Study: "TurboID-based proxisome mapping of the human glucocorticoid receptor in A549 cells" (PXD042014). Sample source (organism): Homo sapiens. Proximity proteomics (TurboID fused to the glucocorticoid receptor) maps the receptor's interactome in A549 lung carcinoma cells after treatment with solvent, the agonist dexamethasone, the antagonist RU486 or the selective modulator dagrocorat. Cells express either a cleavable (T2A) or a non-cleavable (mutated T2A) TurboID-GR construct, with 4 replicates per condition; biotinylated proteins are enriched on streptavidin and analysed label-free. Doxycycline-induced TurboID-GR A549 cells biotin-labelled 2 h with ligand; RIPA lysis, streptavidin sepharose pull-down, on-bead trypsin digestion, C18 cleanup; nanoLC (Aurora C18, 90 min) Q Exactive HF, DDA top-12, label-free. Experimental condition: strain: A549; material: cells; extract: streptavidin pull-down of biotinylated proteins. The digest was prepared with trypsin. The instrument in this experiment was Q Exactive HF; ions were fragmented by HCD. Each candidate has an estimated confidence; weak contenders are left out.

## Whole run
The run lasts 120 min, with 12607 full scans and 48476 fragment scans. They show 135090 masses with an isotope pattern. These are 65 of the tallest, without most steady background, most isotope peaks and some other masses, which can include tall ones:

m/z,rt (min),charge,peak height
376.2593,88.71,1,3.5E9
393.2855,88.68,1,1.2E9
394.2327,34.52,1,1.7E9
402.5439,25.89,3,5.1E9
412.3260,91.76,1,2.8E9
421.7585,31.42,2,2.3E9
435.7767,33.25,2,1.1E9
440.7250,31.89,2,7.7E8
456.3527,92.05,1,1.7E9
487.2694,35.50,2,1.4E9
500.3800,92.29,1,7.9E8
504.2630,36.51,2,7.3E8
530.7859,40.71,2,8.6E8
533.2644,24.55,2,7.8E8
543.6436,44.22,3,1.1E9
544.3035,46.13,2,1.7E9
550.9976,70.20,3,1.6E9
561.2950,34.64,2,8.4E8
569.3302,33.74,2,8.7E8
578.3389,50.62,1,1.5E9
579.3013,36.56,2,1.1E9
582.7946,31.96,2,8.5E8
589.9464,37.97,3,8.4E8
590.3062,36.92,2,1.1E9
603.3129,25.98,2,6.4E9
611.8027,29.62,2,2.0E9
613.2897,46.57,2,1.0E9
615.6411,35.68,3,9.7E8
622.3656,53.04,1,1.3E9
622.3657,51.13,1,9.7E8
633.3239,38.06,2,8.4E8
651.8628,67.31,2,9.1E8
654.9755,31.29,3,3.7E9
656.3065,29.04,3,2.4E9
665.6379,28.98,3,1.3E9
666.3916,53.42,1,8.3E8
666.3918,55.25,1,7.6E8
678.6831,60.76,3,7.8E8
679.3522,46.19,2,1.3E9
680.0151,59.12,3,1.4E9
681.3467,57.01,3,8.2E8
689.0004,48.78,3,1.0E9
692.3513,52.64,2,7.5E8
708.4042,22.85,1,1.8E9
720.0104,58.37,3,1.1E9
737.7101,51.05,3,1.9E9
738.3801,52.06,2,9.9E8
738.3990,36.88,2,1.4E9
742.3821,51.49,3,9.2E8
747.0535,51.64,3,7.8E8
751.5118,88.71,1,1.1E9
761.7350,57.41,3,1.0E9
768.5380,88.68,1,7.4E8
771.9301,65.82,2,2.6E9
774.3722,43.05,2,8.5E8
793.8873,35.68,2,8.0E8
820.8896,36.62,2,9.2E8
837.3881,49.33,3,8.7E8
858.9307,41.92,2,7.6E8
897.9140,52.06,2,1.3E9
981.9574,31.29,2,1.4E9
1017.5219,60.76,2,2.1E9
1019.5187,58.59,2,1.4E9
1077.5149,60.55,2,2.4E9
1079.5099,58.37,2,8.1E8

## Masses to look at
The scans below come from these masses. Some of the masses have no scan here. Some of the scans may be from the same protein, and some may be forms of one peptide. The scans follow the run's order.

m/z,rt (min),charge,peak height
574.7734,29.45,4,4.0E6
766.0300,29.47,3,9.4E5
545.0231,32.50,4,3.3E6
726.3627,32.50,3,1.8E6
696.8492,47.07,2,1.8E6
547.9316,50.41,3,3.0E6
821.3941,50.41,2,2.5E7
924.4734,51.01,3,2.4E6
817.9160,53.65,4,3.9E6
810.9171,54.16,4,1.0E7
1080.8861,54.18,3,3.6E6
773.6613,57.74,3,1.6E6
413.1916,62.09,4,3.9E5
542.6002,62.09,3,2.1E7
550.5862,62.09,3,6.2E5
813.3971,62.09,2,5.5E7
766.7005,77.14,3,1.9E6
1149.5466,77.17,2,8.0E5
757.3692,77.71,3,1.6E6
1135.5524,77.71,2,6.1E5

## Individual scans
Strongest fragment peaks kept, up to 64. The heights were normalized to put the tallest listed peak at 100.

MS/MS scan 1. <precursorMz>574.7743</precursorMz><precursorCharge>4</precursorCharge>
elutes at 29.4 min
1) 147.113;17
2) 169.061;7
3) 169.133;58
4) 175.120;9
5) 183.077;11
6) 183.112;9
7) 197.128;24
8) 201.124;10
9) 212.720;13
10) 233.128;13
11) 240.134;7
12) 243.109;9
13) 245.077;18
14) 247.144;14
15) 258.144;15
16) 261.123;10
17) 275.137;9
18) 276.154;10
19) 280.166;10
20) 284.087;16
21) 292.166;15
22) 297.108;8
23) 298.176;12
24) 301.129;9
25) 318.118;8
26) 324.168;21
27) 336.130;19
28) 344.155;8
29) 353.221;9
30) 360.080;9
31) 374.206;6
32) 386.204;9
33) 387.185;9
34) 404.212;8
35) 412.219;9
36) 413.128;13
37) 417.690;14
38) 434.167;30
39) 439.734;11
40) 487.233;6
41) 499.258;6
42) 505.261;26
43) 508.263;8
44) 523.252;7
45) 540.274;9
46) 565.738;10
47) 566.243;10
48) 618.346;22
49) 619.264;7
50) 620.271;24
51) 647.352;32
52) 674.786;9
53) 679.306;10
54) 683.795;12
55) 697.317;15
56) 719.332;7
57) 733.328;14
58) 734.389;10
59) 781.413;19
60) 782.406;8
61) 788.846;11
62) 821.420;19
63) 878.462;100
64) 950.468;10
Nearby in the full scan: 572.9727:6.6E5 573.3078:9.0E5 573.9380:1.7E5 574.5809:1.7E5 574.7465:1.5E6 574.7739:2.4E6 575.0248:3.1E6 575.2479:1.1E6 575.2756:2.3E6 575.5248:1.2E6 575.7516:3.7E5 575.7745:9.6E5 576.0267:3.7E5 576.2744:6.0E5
Proposed peptide: YKPVTNQVEC[Cysteinyl]HPYLTQEK
ID confidence: 90%
Protein: Aldo-keto reductase family 1 member B10 (AKR1B10, O60218) (or a close relative)
Explained peaks: 878.462 y7+ | 505.261 y4+ | 618.346 y5+ | 781.413 y6+ | 147.113 y1+ | 258.144 y2-H2O+ | 292.166 b2+ | 733.328 y11++ | 683.795 y10++ | 298.176 internal PVT | 439.734 y7++ | 788.846 y12-NH3++ | 276.154 y2+ | 280.166 internal PVT-H2O | 674.786 y10-H2O++ | 412.219 internal PVTN | 540.274 internal PVTNQ | 387.185 y3-NH3+ | 386.204 y3-H2O+ | 275.137 b2-NH3+ | 344.155 internal TNQ | 508.263 y8++ | 404.212 y3+ | 619.264 y9++ | 374.206 internal PYL | 499.258 y8-H2O++

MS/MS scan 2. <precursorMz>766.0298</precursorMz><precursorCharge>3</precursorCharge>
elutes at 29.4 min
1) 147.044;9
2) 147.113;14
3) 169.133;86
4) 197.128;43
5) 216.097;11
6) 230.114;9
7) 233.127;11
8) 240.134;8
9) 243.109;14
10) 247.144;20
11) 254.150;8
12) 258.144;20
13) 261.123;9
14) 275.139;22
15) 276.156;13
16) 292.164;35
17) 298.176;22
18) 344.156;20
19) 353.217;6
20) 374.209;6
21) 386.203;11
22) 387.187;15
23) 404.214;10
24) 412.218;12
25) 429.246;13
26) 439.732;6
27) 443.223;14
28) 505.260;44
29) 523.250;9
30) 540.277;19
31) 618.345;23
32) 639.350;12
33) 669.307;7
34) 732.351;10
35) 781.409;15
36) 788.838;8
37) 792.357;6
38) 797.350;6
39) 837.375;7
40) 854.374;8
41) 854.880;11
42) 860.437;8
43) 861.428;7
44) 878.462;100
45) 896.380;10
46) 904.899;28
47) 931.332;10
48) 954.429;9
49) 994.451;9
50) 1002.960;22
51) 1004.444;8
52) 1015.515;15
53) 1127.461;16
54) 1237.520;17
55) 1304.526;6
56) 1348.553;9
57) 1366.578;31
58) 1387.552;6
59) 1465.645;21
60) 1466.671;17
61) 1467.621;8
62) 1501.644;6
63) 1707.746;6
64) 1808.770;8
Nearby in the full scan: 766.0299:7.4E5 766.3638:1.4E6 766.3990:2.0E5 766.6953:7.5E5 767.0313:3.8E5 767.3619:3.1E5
Same neutral mass as scan 1, in a different charge state and at about the same time. Recurring here: that scan's y1+, y2+, y3+, y4+, y5+, y6+, y7+ and y7++.
Proposed peptide: YKPVTNQVEC[Cysteinyl]HPYLTQEK
ID confidence: 90%
Protein: Aldo-keto reductase family 1 member B10 (AKR1B10, O60218) (or a close relative)
Explained peaks: 878.462 y7+ | 169.133 internal PV-CO | 505.260 y4+ | 197.128 internal PV | 292.164 b2+ | 1366.578 y10+ | 904.899 y14++ | 618.345 y5+ | 275.139 b2-NH3+ | 298.176 internal PVT | 1002.960 y16++ | 1465.645 y11+ | 258.144 y2-H2O+ | 344.156 internal TNQ | 540.277 internal PVTNQ | 1237.520 y9+ | 387.187 y3-NH3+ | 1015.515 y8+ | 781.409 y6+ | 443.223 internal VTNQ | 243.109 internal NQ | 147.113 y1+ | 276.156 y2+ | 412.218 internal PVTN | 386.203 y3-H2O+ | 233.127 internal PY-CO | 216.097 internal TN | 854.880 y13++ iso1 | 732.351 internal PYLTQE | 896.380 y14-NH3++ | 404.214 y3+ | 994.451 y16-NH3++ | 261.123 internal PY | 954.429 y15++ | 230.114 internal TQ | 1348.553 y10-H2O+ | 788.838 y12-NH3++ | 854.374 y13++ | 861.428 y7-NH3+ | 439.732 y7++ | 1707.746 y13+ | 374.209 internal PYL | 797.350 y12++

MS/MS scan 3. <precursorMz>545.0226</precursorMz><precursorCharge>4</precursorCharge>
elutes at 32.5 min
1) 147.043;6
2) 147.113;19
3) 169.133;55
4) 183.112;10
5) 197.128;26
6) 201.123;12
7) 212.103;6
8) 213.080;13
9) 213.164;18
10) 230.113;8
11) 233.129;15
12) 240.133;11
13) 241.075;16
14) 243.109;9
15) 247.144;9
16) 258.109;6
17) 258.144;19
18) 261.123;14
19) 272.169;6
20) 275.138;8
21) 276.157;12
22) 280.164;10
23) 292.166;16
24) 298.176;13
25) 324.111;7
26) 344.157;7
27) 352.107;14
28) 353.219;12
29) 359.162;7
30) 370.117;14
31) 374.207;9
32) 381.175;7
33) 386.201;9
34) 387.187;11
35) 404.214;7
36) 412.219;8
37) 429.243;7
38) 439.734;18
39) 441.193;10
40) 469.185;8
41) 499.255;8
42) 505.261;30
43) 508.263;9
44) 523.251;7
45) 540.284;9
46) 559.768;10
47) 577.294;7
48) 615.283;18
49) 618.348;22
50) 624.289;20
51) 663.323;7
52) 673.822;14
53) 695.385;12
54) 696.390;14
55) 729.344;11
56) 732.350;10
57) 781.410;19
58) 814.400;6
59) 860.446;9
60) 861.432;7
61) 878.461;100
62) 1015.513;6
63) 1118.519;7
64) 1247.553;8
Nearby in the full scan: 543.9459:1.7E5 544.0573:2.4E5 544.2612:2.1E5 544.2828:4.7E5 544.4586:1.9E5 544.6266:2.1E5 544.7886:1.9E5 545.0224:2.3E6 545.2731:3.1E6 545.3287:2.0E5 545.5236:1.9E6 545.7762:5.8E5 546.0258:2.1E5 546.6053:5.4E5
Against scan 2, the neutral mass is about 119.01 Da lighter. The peaks in common include scan 2's y2+, y3+, y4+, y5+, y6+, y7+, y7++ and y8+. Shifted by that mass: scan 2's y9+ to 1118.519.
Proposed peptide: YKPVTNQVECHPYLTQEK
ID confidence: 99%
Protein: Aldo-keto reductase family 1 member B10 (AKR1B10, O60218) (or a close relative)
Explained peaks: 878.461 y7+ | 169.133 internal PV-CO | 505.261 y4+ | 197.128 internal PV | 618.348 y5+ | 624.289 y10++ | 258.144 y2-H2O+ | 147.113 y1+ | 781.410 y6+ | 615.283 y10-H2O++ | 439.734 y7++ | 292.166 b2+ | 241.075 internal CH | 233.129 internal PY-CO | 673.822 y11++ | 352.107 internal ECH-H2O | 370.117 internal ECH | 261.123 internal PY | 213.080 internal CH-CO | 298.176 internal PVT | 276.157 y2+ | 201.123 internal VT | 729.344 y12-NH3++ | 387.187 y3-NH3+ | 559.768 y9++ | 280.164 internal PVT-H2O | 183.112 internal VT-H2O | 860.446 y7-H2O+ | 508.263 y8++ | 374.207 internal PYL | 243.109 internal NQ | 386.201 y3-H2O+ | 469.185 internal VECH | 499.255 y8-H2O++ | 412.219 internal PVTN | 275.138 b2-NH3+ | 230.113 internal TQ | 861.432 y7-NH3+ | 344.157 internal TNQ | 1118.519 y9+ | 404.214 y3+ | 212.103 internal TQ-H2O | 1015.513 y8+ | 814.400 b7-NH3+ | 258.109 internal QE

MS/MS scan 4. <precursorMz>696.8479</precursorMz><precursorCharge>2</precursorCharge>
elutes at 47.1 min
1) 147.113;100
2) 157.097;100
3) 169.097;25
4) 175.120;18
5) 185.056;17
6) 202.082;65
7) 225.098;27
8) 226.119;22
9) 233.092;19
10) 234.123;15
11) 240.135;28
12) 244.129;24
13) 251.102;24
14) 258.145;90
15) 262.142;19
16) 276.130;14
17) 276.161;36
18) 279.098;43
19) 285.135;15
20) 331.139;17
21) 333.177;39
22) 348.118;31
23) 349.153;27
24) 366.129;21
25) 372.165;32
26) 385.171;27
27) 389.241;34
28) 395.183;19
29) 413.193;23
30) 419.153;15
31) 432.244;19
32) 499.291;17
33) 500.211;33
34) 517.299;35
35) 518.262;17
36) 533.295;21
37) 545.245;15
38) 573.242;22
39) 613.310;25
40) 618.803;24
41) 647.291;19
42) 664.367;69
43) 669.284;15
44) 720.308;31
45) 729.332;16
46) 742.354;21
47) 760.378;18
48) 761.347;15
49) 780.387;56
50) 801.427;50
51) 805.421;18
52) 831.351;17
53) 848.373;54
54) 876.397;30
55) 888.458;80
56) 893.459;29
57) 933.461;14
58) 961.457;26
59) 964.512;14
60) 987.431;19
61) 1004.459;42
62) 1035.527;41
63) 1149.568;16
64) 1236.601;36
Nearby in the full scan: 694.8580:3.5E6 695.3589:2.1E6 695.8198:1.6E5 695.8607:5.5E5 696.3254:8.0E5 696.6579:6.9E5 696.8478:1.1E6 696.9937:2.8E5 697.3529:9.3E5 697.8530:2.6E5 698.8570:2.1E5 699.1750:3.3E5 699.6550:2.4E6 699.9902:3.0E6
Proposed peptide: GVSNFSHFQIEK
ID confidence: 99%
Protein: Aldo-keto reductase family 1 member B10 (AKR1B10, O60218)
Explained peaks: 157.097 b2+ | 147.113 y1+ | 258.145 y2-H2O+ | 888.458 y7+ | 664.367 y5+ | 202.082 internal SN | 801.427 y6+ | 1004.459 b9+ | 1035.527 y8+ | 1236.601 y10+ | 517.299 y4+ | 389.241 y3+ | 372.165 internal FSH | 876.397 b8+ | 349.153 internal SNF | 225.098 internal SH | 244.129 b3+ | 618.803 y10++ | 413.193 internal HFQ | 226.119 b3-H2O+ | 987.431 b9-NH3+ | 518.262 y8++ | 331.139 internal SNF-H2O | 499.291 y4-H2O+ | 729.332 b7+ | 1149.568 y9+ | 285.135 internal HF

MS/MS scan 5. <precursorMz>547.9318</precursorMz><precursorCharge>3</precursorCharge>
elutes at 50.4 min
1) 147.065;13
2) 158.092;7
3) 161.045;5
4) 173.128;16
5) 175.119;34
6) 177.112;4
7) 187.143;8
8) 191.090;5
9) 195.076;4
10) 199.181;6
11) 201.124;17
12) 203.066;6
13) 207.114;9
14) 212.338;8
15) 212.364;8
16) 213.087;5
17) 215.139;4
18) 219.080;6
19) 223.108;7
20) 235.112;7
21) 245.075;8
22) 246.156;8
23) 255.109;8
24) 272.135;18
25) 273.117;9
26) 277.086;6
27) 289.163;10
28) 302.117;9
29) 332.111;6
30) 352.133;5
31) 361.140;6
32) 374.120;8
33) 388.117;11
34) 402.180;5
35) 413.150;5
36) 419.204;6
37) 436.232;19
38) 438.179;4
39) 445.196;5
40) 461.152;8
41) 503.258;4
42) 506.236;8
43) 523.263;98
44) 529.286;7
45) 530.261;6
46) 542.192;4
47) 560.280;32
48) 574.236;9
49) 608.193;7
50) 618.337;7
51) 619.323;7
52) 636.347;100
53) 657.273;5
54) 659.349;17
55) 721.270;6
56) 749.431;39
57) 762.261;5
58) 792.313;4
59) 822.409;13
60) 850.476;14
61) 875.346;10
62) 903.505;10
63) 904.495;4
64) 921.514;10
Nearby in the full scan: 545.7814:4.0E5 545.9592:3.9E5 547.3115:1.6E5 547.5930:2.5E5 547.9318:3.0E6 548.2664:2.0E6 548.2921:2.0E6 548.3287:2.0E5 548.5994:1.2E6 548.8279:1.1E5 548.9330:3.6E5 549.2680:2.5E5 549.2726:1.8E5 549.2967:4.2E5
Proposed peptide: LSDEEM[Oxidation]ATILSFNR
ID confidence: 99%
Protein: Aldo-keto reductase family 1 member B10 (AKR1B10, O60218) (or a close relative)
Explained peaks: 636.347 y5+ | 523.263 y4+ | 749.431 y6+ | 175.119 y1+ | 436.232 y3+ | 272.135 y2-NH3+ | 201.124 b2+ | 173.128 a2+ | 850.476 y7+ | 921.514 y8+ | 289.163 y2+ | 875.346 b8-H2O+ | 903.505 y8-H2O+ | 574.236 b5+ | 506.236 y4-NH3+ | 187.143 internal TI-CO | 461.152 internal SDEE | 374.120 internal DEE | 245.075 internal DE | 158.092 y1-NH3+ | 619.323 y5-NH3+ | 618.337 y5-H2O+ | 203.066 internal SD | 277.086 internal EM[Oxidation] | 721.270 b6+ | 419.204 y3-NH3+ | 219.080 internal M[Oxidation]A | 332.111 internal SDE | 445.196 b4+ | 657.273 b6-CH4SO+ | 904.495 y8-NH3+ | 792.313 b7+ | 215.139 internal TI

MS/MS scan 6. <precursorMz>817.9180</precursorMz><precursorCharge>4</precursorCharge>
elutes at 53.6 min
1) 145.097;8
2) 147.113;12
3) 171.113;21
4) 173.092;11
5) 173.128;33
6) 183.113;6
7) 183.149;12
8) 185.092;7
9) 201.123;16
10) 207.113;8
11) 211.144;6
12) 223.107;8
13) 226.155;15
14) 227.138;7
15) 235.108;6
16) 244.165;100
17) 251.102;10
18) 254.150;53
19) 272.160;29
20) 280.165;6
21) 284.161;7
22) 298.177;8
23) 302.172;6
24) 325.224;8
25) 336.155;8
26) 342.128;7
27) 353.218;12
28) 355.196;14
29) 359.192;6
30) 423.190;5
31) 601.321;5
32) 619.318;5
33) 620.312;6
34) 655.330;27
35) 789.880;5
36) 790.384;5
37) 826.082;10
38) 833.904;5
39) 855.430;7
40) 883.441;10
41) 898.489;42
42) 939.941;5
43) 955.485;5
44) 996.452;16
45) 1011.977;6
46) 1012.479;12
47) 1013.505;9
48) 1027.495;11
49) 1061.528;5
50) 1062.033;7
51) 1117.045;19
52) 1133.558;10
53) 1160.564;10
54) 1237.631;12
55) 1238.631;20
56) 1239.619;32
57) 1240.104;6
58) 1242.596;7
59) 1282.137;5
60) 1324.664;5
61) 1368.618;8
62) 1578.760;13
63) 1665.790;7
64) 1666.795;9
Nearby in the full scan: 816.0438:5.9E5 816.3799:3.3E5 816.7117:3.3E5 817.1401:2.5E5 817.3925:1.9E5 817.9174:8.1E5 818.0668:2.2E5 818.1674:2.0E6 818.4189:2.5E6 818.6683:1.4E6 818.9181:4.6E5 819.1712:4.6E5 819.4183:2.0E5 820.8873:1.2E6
Proposed peptide: GITVTAYSPLGSPDRPW[Dioxidation]AKPEDPSLLEDPK
ID confidence: 35%
Not ruled out: another sequence or form, probability 65%
Protein: Aldo-keto reductase family 1 member B10 (AKR1B10, O60218) (or a close relative), if the peptide is right
Explained peaks: 244.165 y2+ | 254.150 b3-H2O+ | 898.489 y8+ | 173.128 internal TV-CO | 1239.619 y11+ | 272.160 b3+ | 655.330 internal PSLLED | 171.113 b2+ | 1238.631 y22++ | 201.123 internal TV | 226.155 y2-H2O+ | 355.196 internal KPE | 353.218 b4-H2O+ | 183.149 internal PL-CO | 147.113 y1+ | 173.092 internal TA | 1133.558 y20++ | 826.082 y22+++ | 251.102 internal YS | 1013.505 y9+ | 145.097 internal TA-CO | 298.177 internal SPL | 336.155 internal TAY | 207.113 internal AY-CO | 223.107 internal YS-CO | 342.128 internal PED | 284.161 internal TVT-H2O | 1062.033 y18++ iso1 | 185.092 internal SP | 227.138 y2-NH3+ | 302.172 internal TVT | 183.113 internal TV-H2O | 359.192 y3+ | 280.165 internal SPL-H2O | 211.144 internal PL | 235.108 internal AY | 620.312 y11++ | 1282.137 y23++ | 955.485 y16++ | 601.321 y5+ | 1061.528 y18++ | 423.190 internal TAYS

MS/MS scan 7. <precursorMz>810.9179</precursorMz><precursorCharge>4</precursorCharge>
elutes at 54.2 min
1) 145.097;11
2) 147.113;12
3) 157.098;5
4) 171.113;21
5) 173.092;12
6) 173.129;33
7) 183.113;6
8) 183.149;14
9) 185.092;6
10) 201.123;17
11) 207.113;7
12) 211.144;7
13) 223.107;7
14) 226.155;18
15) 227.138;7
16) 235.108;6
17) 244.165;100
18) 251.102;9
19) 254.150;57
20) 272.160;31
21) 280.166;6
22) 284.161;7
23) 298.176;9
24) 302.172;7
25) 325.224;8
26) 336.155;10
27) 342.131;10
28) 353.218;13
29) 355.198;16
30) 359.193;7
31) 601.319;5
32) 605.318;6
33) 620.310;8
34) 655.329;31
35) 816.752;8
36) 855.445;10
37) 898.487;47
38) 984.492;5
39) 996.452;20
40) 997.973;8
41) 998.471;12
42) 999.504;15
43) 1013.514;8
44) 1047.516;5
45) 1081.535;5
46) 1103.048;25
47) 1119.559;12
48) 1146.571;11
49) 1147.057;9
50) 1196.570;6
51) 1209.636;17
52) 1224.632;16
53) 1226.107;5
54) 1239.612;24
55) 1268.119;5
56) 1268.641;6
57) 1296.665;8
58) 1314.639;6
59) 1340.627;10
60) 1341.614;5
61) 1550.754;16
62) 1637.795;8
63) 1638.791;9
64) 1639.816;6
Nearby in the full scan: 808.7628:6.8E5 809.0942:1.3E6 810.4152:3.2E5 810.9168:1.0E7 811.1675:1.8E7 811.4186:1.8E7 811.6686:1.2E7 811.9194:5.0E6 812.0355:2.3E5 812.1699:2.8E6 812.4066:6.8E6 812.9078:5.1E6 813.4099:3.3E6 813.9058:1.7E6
Proposed peptide: GITVTAYSPLGSPDRPW[Trp->Kynurenin]AKPEDPSLLEDPK
ID confidence: 35%
Not ruled out: another sequence or form, probability 65%
Protein: Aldo-keto reductase family 1 member B10 (AKR1B10, O60218) (or a close relative), if the peptide is right
Explained peaks: 244.165 y2+ | 254.150 b3-H2O+ | 898.487 y8+ | 173.129 internal TV-CO | 272.160 b3+ | 655.329 internal PSLLED | 1239.612 y11+ | 171.113 b2+ | 226.155 y2-H2O+ | 201.123 internal TV | 1224.632 y22++ | 355.198 internal KPE | 183.149 internal PL-CO | 353.218 b4-H2O+ | 147.113 y1+ | 173.092 internal TA | 1119.559 y20++ | 145.097 internal TA-CO | 342.131 internal PED | 336.155 internal TAY | 251.102 internal YS | 298.176 internal SPL | 620.310 y11++ | 816.752 y22+++ | 1013.514 y9+ | 227.138 y2-NH3+ | 207.113 internal AY-CO | 302.172 internal TVT | 359.193 y3+ | 211.144 internal PL | 223.107 internal YS-CO | 284.161 internal TVT-H2O | 185.092 internal SP | 235.108 internal AY | 183.113 internal TV-H2O | 280.166 internal SPL-H2O | 157.098 internal SP-CO | 601.319 y5+

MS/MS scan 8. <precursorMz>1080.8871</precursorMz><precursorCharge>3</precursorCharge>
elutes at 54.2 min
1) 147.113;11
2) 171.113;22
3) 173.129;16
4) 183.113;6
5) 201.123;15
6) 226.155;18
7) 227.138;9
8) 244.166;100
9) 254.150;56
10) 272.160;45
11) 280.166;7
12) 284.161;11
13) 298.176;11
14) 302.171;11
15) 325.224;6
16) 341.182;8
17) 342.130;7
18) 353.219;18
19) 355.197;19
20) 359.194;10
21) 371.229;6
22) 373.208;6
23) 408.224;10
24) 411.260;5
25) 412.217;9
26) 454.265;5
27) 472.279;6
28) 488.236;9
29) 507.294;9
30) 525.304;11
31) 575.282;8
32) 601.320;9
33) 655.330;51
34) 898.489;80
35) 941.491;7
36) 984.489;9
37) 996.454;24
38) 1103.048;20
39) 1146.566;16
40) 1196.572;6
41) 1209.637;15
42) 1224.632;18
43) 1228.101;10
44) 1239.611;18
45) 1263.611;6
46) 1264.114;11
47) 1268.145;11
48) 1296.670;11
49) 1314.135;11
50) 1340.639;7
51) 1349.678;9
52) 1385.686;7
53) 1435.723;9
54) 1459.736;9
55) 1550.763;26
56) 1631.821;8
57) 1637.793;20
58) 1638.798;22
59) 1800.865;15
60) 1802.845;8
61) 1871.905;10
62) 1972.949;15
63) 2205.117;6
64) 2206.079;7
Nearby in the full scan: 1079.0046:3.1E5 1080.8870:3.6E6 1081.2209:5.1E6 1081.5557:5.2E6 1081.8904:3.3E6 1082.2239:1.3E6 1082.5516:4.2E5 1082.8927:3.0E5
Proposed peptide: GITVTAYSPLGSPDRPW[Trp->Kynurenin]AKPEDPSLLEDPK
ID confidence: 80%
Not ruled out: another sequence or form, probability 20%
Protein: Aldo-keto reductase family 1 member B10 (AKR1B10, O60218) (or a close relative), if the peptide is right
Explained peaks: 244.166 y2+ | 898.489 y8+ | 254.150 b3-H2O+ | 655.330 internal PSLLED | 272.160 b3+ | 171.113 b2+ | 355.197 internal KPE | 353.219 b4-H2O+ | 1239.611 y11+ | 226.155 y2-H2O+ | 1224.632 y22++ | 173.129 internal TV-CO | 201.123 internal TV | 1268.145 y23++ | 525.304 b6-H2O+ | 284.161 internal TVT-H2O | 298.176 internal SPL | 147.113 y1+ | 302.171 internal TVT | 359.194 y3+ | 1349.678 y24++ | 1435.723 y26++ | 488.236 y4+ | 601.320 y5+ | 227.138 y2-NH3+ | 341.182 y3-H2O+ | 280.166 internal SPL-H2O | 342.130 internal PED | 941.491 y16++ | 472.279 b5+ | 183.113 internal TV-H2O | 373.208 internal TVTA | 371.229 b4+ | 411.260 internal PSLL | 454.265 b5-H2O+

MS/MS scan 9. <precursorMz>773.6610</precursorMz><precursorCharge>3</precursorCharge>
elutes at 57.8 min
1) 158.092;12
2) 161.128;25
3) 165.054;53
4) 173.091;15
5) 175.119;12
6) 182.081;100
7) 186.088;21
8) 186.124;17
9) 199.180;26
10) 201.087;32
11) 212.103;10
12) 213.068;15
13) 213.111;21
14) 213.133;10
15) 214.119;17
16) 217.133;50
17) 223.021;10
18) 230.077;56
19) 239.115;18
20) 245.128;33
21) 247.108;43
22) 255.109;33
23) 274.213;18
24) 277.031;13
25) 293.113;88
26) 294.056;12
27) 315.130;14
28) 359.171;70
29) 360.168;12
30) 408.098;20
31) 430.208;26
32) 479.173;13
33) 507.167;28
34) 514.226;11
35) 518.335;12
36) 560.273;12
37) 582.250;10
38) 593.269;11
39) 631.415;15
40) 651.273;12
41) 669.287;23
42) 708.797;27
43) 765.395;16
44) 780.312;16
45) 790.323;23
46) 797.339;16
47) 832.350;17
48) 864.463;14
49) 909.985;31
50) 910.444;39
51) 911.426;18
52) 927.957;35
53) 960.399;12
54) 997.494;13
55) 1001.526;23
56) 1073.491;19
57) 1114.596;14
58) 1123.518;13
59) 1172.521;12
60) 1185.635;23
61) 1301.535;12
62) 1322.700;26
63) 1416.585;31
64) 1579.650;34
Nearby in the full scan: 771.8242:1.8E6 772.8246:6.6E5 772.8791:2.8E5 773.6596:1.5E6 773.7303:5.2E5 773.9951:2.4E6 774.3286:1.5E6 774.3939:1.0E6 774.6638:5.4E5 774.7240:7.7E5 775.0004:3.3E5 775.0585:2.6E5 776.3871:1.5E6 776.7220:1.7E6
Proposed peptide: AC[Cysteinyl]NVLQSSHLEDYPFNAEY
ID confidence: 40%
Not ruled out: another sequence or form, probability 60%
Protein: Aldo-keto reductase family 1 member B10 (AKR1B10, O60218), if the peptide is right
Explained peaks: 182.081 y1+ | 293.113 y2-H2O+ | 359.171 internal PFN | 1579.650 b13+ | 1416.585 b12+ | 507.167 b4+ | 708.797 b12++ | 430.208 internal PFNA | 790.323 b13++ | 408.098 b3+ | 315.130 internal NAE | 479.173 y4-NH3+ | 960.399 b16-H2O++ | 294.056 b2+ | 1172.521 b10+ | 651.273 b11++

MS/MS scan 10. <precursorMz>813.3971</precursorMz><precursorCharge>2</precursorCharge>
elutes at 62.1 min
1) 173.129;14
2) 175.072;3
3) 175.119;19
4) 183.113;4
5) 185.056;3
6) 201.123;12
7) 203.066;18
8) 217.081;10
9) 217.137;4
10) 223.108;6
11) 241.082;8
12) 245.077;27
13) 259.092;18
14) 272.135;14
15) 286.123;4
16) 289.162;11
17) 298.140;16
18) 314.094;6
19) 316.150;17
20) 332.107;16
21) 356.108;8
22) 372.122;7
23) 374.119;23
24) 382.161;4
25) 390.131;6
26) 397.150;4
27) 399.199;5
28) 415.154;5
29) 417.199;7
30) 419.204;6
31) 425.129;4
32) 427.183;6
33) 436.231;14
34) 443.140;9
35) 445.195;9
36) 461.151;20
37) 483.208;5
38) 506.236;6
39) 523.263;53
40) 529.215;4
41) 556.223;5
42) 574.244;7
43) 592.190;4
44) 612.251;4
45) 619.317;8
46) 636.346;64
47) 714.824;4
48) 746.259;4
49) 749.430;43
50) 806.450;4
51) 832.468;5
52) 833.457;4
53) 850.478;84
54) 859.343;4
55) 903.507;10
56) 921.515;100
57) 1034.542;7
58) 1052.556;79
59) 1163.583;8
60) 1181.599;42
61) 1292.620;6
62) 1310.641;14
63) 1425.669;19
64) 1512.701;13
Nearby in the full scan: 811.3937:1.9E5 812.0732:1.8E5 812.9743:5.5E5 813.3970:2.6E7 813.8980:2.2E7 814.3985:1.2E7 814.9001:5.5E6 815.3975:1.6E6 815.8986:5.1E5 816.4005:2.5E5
Relative to scan 5, this peptide measures about 15.99 Da lighter. Recurring here: scan 5's y1+, y2+, y3+, y4+, y5+, y6+, y7+ and y8+.
Proposed peptide: LSDEEMATILSFNR
ID confidence: 99%
Protein: Aldo-keto reductase family 1 member B10 (AKR1B10, O60218) (or a close relative)
Explained peaks: 921.515 y8+ | 850.478 y7+ | 1052.556 y9+ | 636.346 y5+ | 523.263 y4+ | 749.430 y6+ | 1181.599 y10+ | 245.077 internal DE | 374.119 internal DEE | 461.151 internal SDEE | 1425.669 y12+ | 175.119 y1+ | 259.092 internal EE | 203.066 internal SD | 316.150 b3+ | 298.140 b3-H2O+ | 332.107 internal SDE | 272.135 y2-NH3+ | 173.129 a2+ | 1310.641 y11+ | 436.231 y3+ | 1512.701 y13+ | 201.123 b2+ | 289.162 y2+ | 903.507 y8-H2O+ | 217.081 internal DE-CO | 445.195 b4+ | 241.082 internal EE-H2O | 1163.583 y10-H2O+ | 619.317 y5-NH3+ | 356.108 internal DEE-H2O | 372.122 internal EEM-H2O | 417.199 a4+ | 1034.542 y9-H2O+ | 1292.620 y11-H2O+ | 419.204 y3-NH3+ | 390.131 internal EEM | 427.183 b4-H2O+ | 506.236 y4-NH3+ | 832.468 y7-H2O+ | 556.223 b5-H2O+ | 859.343 b8-H2O+ | 183.113 b2-H2O+ | 833.457 y7-NH3+ | 175.072 internal SD-CO | 185.056 internal SD-H2O

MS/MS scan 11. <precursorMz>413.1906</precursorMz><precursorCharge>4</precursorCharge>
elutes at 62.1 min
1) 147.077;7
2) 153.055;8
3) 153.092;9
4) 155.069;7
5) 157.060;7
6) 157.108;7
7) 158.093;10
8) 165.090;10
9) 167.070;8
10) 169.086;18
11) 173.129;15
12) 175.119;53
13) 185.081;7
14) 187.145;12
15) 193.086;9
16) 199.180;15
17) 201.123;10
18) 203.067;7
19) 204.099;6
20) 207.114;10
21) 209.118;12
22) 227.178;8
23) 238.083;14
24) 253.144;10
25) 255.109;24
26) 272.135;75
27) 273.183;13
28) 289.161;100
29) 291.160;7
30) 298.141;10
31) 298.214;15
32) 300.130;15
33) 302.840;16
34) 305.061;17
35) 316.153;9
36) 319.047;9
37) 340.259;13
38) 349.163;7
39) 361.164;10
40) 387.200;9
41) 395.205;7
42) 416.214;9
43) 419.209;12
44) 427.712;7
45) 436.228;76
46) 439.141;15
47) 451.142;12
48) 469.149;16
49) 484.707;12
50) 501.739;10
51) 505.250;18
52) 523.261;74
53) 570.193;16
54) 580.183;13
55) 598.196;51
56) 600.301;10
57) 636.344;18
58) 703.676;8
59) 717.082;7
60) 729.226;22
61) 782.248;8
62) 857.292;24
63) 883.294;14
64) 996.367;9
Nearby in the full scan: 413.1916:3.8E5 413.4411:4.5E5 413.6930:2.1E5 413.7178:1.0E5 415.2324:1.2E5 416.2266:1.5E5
Against scan 10, this peptide measures about 23.95 Da heavier. Shared peaks include scan 10's b2+, b3+, y1+, y2+, y3+, y4+ and y5+. Shifted by that mass: scan 10's b4+ to 469.149.
Proposed peptide: LSDEEMATILSFNR + an aluminium ion in place of three protons (+23.958 Da) (site open)
ID confidence: 90%
Protein: Aldo-keto reductase family 1 member B10 (AKR1B10, O60218) (or a close relative)
Explained peaks: 289.161 y2+ | 436.228 y3+ | 272.135 y2-NH3+ | 523.261 y4+ | 175.119 y1+ | 598.196 b5+ | 729.226 b6+ | 505.250 y4-H2O+ | 636.344 y5+ | 469.149 b4+ | 570.193 a5+ | 173.129 a2+ | 580.183 b5-H2O+ | 451.142 b4-H2O+ | 298.141 b3-H2O+ | 158.093 y1-NH3+ | 201.123 b2+ | 316.153 b3+ | 203.067 internal SD | 157.108 y1-H2O+

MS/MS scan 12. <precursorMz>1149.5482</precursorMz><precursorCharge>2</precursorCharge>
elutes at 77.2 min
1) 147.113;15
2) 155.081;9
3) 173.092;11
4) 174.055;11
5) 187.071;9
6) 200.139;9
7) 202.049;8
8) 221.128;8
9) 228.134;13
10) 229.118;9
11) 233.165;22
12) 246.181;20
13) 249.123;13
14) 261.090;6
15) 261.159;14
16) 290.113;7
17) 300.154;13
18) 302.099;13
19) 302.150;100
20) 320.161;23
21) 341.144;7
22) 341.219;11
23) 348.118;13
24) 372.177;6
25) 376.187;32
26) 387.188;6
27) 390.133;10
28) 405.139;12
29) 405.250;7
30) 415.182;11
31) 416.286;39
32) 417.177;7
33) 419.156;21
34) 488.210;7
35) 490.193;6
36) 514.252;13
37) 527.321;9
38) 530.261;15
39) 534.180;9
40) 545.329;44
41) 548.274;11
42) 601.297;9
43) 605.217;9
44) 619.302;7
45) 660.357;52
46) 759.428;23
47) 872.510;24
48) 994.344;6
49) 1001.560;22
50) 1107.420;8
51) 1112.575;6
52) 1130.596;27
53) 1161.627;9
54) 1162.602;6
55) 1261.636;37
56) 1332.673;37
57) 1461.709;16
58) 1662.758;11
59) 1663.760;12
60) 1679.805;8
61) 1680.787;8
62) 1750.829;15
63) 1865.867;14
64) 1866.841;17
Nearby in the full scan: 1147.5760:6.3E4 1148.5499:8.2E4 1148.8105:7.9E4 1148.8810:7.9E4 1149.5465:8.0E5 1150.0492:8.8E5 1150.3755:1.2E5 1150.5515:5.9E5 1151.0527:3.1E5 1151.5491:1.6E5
Proposed peptide: ATFLDAW[Dioxidation]EAMEELVDEGLVK
ID confidence: 90%
Protein: Aldo-keto reductase family 1 member B10 (AKR1B10, O60218)
Explained peaks: 302.150 b3-H2O+ | 660.357 y6+ | 545.329 y5+ | 416.286 y4+ | 1261.636 y11+ | 1332.673 y12+ | 376.187 internal FLD | 1130.596 y10+ | 872.510 y8+ | 759.428 y7+ | 320.161 b3+ | 233.165 internal FL-CO | 1001.560 y9+ | 419.156 internal AW[Dioxidation]E | 246.181 y2+ | 1461.709 y13+ | 147.113 y1+ | 530.261 b5-H2O+ | 1750.829 y15+ | 1865.867 y16+ | 261.159 internal FL | 300.154 internal LDA | 249.123 internal TF | 302.099 internal DEG | 348.118 internal W[Dioxidation]E | 1663.760 y14-NH3+ iso1 | 405.139 internal DAW[Dioxidation] | 548.274 b5+ | 173.092 b2+ | 1662.758 y14-NH3+ | 415.182 internal DEGL | 390.133 internal MEE | 229.118 internal LD | 601.297 b6-H2O+ | 187.071 internal DA | 155.081 b2-H2O+ | 527.321 y5-H2O+ | 534.180 internal DAW[Dioxidation]E | 221.128 internal TF-CO | 1679.805 y14+ | 619.302 b6+ | 290.113 internal AW[Dioxidation] | 490.193 internal AW[Dioxidation]EA | 261.090 internal ME | 372.177 internal EEL | 1112.575 y10-H2O+

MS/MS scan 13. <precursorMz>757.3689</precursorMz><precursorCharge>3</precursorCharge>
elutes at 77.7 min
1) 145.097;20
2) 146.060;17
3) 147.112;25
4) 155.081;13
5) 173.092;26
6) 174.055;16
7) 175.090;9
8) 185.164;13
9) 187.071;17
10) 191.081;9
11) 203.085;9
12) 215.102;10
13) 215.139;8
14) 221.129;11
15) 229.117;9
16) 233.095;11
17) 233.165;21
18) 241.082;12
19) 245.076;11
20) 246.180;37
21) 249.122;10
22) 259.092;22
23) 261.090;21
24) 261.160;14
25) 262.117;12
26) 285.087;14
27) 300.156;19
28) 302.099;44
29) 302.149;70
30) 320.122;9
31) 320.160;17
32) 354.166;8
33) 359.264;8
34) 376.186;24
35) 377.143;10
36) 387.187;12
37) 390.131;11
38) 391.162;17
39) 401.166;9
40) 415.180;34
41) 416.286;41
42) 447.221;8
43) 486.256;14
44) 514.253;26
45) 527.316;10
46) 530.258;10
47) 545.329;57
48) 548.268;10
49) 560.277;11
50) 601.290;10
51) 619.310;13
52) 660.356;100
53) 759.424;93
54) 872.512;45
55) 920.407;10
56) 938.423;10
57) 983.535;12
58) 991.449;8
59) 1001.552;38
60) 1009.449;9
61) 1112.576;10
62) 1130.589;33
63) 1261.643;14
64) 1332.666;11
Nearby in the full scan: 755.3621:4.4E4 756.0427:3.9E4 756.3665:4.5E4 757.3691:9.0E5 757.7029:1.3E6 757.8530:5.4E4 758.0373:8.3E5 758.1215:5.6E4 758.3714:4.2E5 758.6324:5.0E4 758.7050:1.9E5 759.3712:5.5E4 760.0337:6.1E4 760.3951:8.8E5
Against scan 12, the neutral mass is about 28.00 Da lighter. Recurring here: that scan's y5+, y6+, y7+, y8+, y9+, y10+, y11+ and y12+.
Proposed peptide: ATFLDAW[Trp->Kynurenin]EAMEELVDEGLVK
ID confidence: 90%
Protein: Aldo-keto reductase family 1 member B10 (AKR1B10, O60218)
Explained peaks: 660.356 y6+ | 759.424 y7+ | 302.149 b3-H2O+ | 545.329 y5+ | 872.512 y8+ | 302.099 internal DEG | 416.286 y4+ | 1001.552 y9+ | 246.180 y2+ | 415.180 internal DEGL | 1130.589 y10+ | 173.092 b2+ | 147.112 y1+ | 376.186 internal FLD | 259.092 internal EE | 233.165 internal FL-CO | 261.090 internal ME | 145.097 a2+ | 300.156 internal LDA | 187.071 internal DA | 320.160 b3+ | 391.162 internal AW[Trp->Kynurenin]E | 261.160 internal FL | 1261.643 y11+ | 619.310 b6+ | 155.081 b2-H2O+ | 241.082 internal EE-H2O | 262.117 internal AW[Trp->Kynurenin] | 983.535 y9-H2O+ | 221.129 internal TF-CO | 245.076 internal DE | 390.131 internal MEE | 1332.666 y12+ | 233.095 internal ME-CO | 1112.576 y10-H2O+ | 377.143 internal DAW[Trp->Kynurenin] | 249.122 internal TF | 920.407 b8-H2O+ | 215.102 internal VD | 527.316 y5-H2O+ | 601.290 b6-H2O+ | 530.258 b5-H2O+ | 548.268 b5+ | 938.423 b8+ | 229.117 internal LD | 175.090 internal AM-CO | 1009.449 b9+ | 320.122 internal W[Trp->Kynurenin]E | 401.166 internal VDEG | 203.085 internal AM | 991.449 b9-H2O+ | 359.264 y3+ | 447.221 internal FLDA

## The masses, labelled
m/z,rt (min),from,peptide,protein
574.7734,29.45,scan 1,YKPVTNQVEC[Cysteinyl]HPYLTQEK,AKR1B10 (or a close relative)
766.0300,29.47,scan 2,YKPVTNQVEC[Cysteinyl]HPYLTQEK,AKR1B10 (or a close relative)
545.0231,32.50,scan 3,YKPVTNQVECHPYLTQEK,AKR1B10 (or a close relative)
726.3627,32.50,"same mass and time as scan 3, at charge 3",YKPVTNQVECHPYLTQEK,AKR1B10 (or a close relative)
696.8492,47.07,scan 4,GVSNFSHFQIEK,AKR1B10
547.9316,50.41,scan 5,LSDEEM[Oxidation]ATILSFNR,AKR1B10 (or a close relative)
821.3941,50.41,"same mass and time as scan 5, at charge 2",LSDEEM[Oxidation]ATILSFNR,AKR1B10 (or a close relative)
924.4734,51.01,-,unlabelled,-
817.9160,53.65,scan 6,GITVTAYSPLGSPDRPW[Dioxidation]AKPEDPSLLEDPK (only a guess),"AKR1B10 (or a close relative), if the peptide is right"
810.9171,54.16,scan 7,GITVTAYSPLGSPDRPW[Trp->Kynurenin]AKPEDPSLLEDPK (only a guess),"AKR1B10 (or a close relative), if the peptide is right"
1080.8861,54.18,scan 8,GITVTAYSPLGSPDRPW[Trp->Kynurenin]AKPEDPSLLEDPK (uncertain),"AKR1B10 (or a close relative), if the peptide is right"
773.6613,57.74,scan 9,AC[Cysteinyl]NVLQSSHLEDYPFNAEY (only a guess),"AKR1B10, if the peptide is right"
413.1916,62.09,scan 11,"LSDEEMATILSFNR plus an aluminium ion in place of three protons (+23.958 Da), site not determined",AKR1B10 (or a close relative)
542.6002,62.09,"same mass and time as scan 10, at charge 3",LSDEEMATILSFNR,AKR1B10 (or a close relative)
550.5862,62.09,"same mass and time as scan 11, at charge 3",LSDEEMATILSFNR with an aluminium ion in place of three protons (+23.958 Da); the site is not settled,AKR1B10 (or a close relative)
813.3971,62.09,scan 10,LSDEEMATILSFNR,AKR1B10 (or a close relative)
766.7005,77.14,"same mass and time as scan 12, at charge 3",ATFLDAW[Dioxidation]EAMEELVDEGLVK,AKR1B10
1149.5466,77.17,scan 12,ATFLDAW[Dioxidation]EAMEELVDEGLVK,AKR1B10
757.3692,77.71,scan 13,ATFLDAW[Trp->Kynurenin]EAMEELVDEGLVK,AKR1B10
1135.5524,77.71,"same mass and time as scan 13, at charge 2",ATFLDAW[Trp->Kynurenin]EAMEELVDEGLVK,AKR1B10

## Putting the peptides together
- Scans 1, 2, 3, 4, 5, 10, 11, 12 and 13: 4 peptides of Aldo-keto reductase family 1 member B10 (AKR1B10, O60218). These scans cover residues 136-155, 158-169, 178-195 and 281-294 of its 316 residues. 2 of the peptides could also come from a close relative. Scans 6, 7, 8 and 9 may belong here too.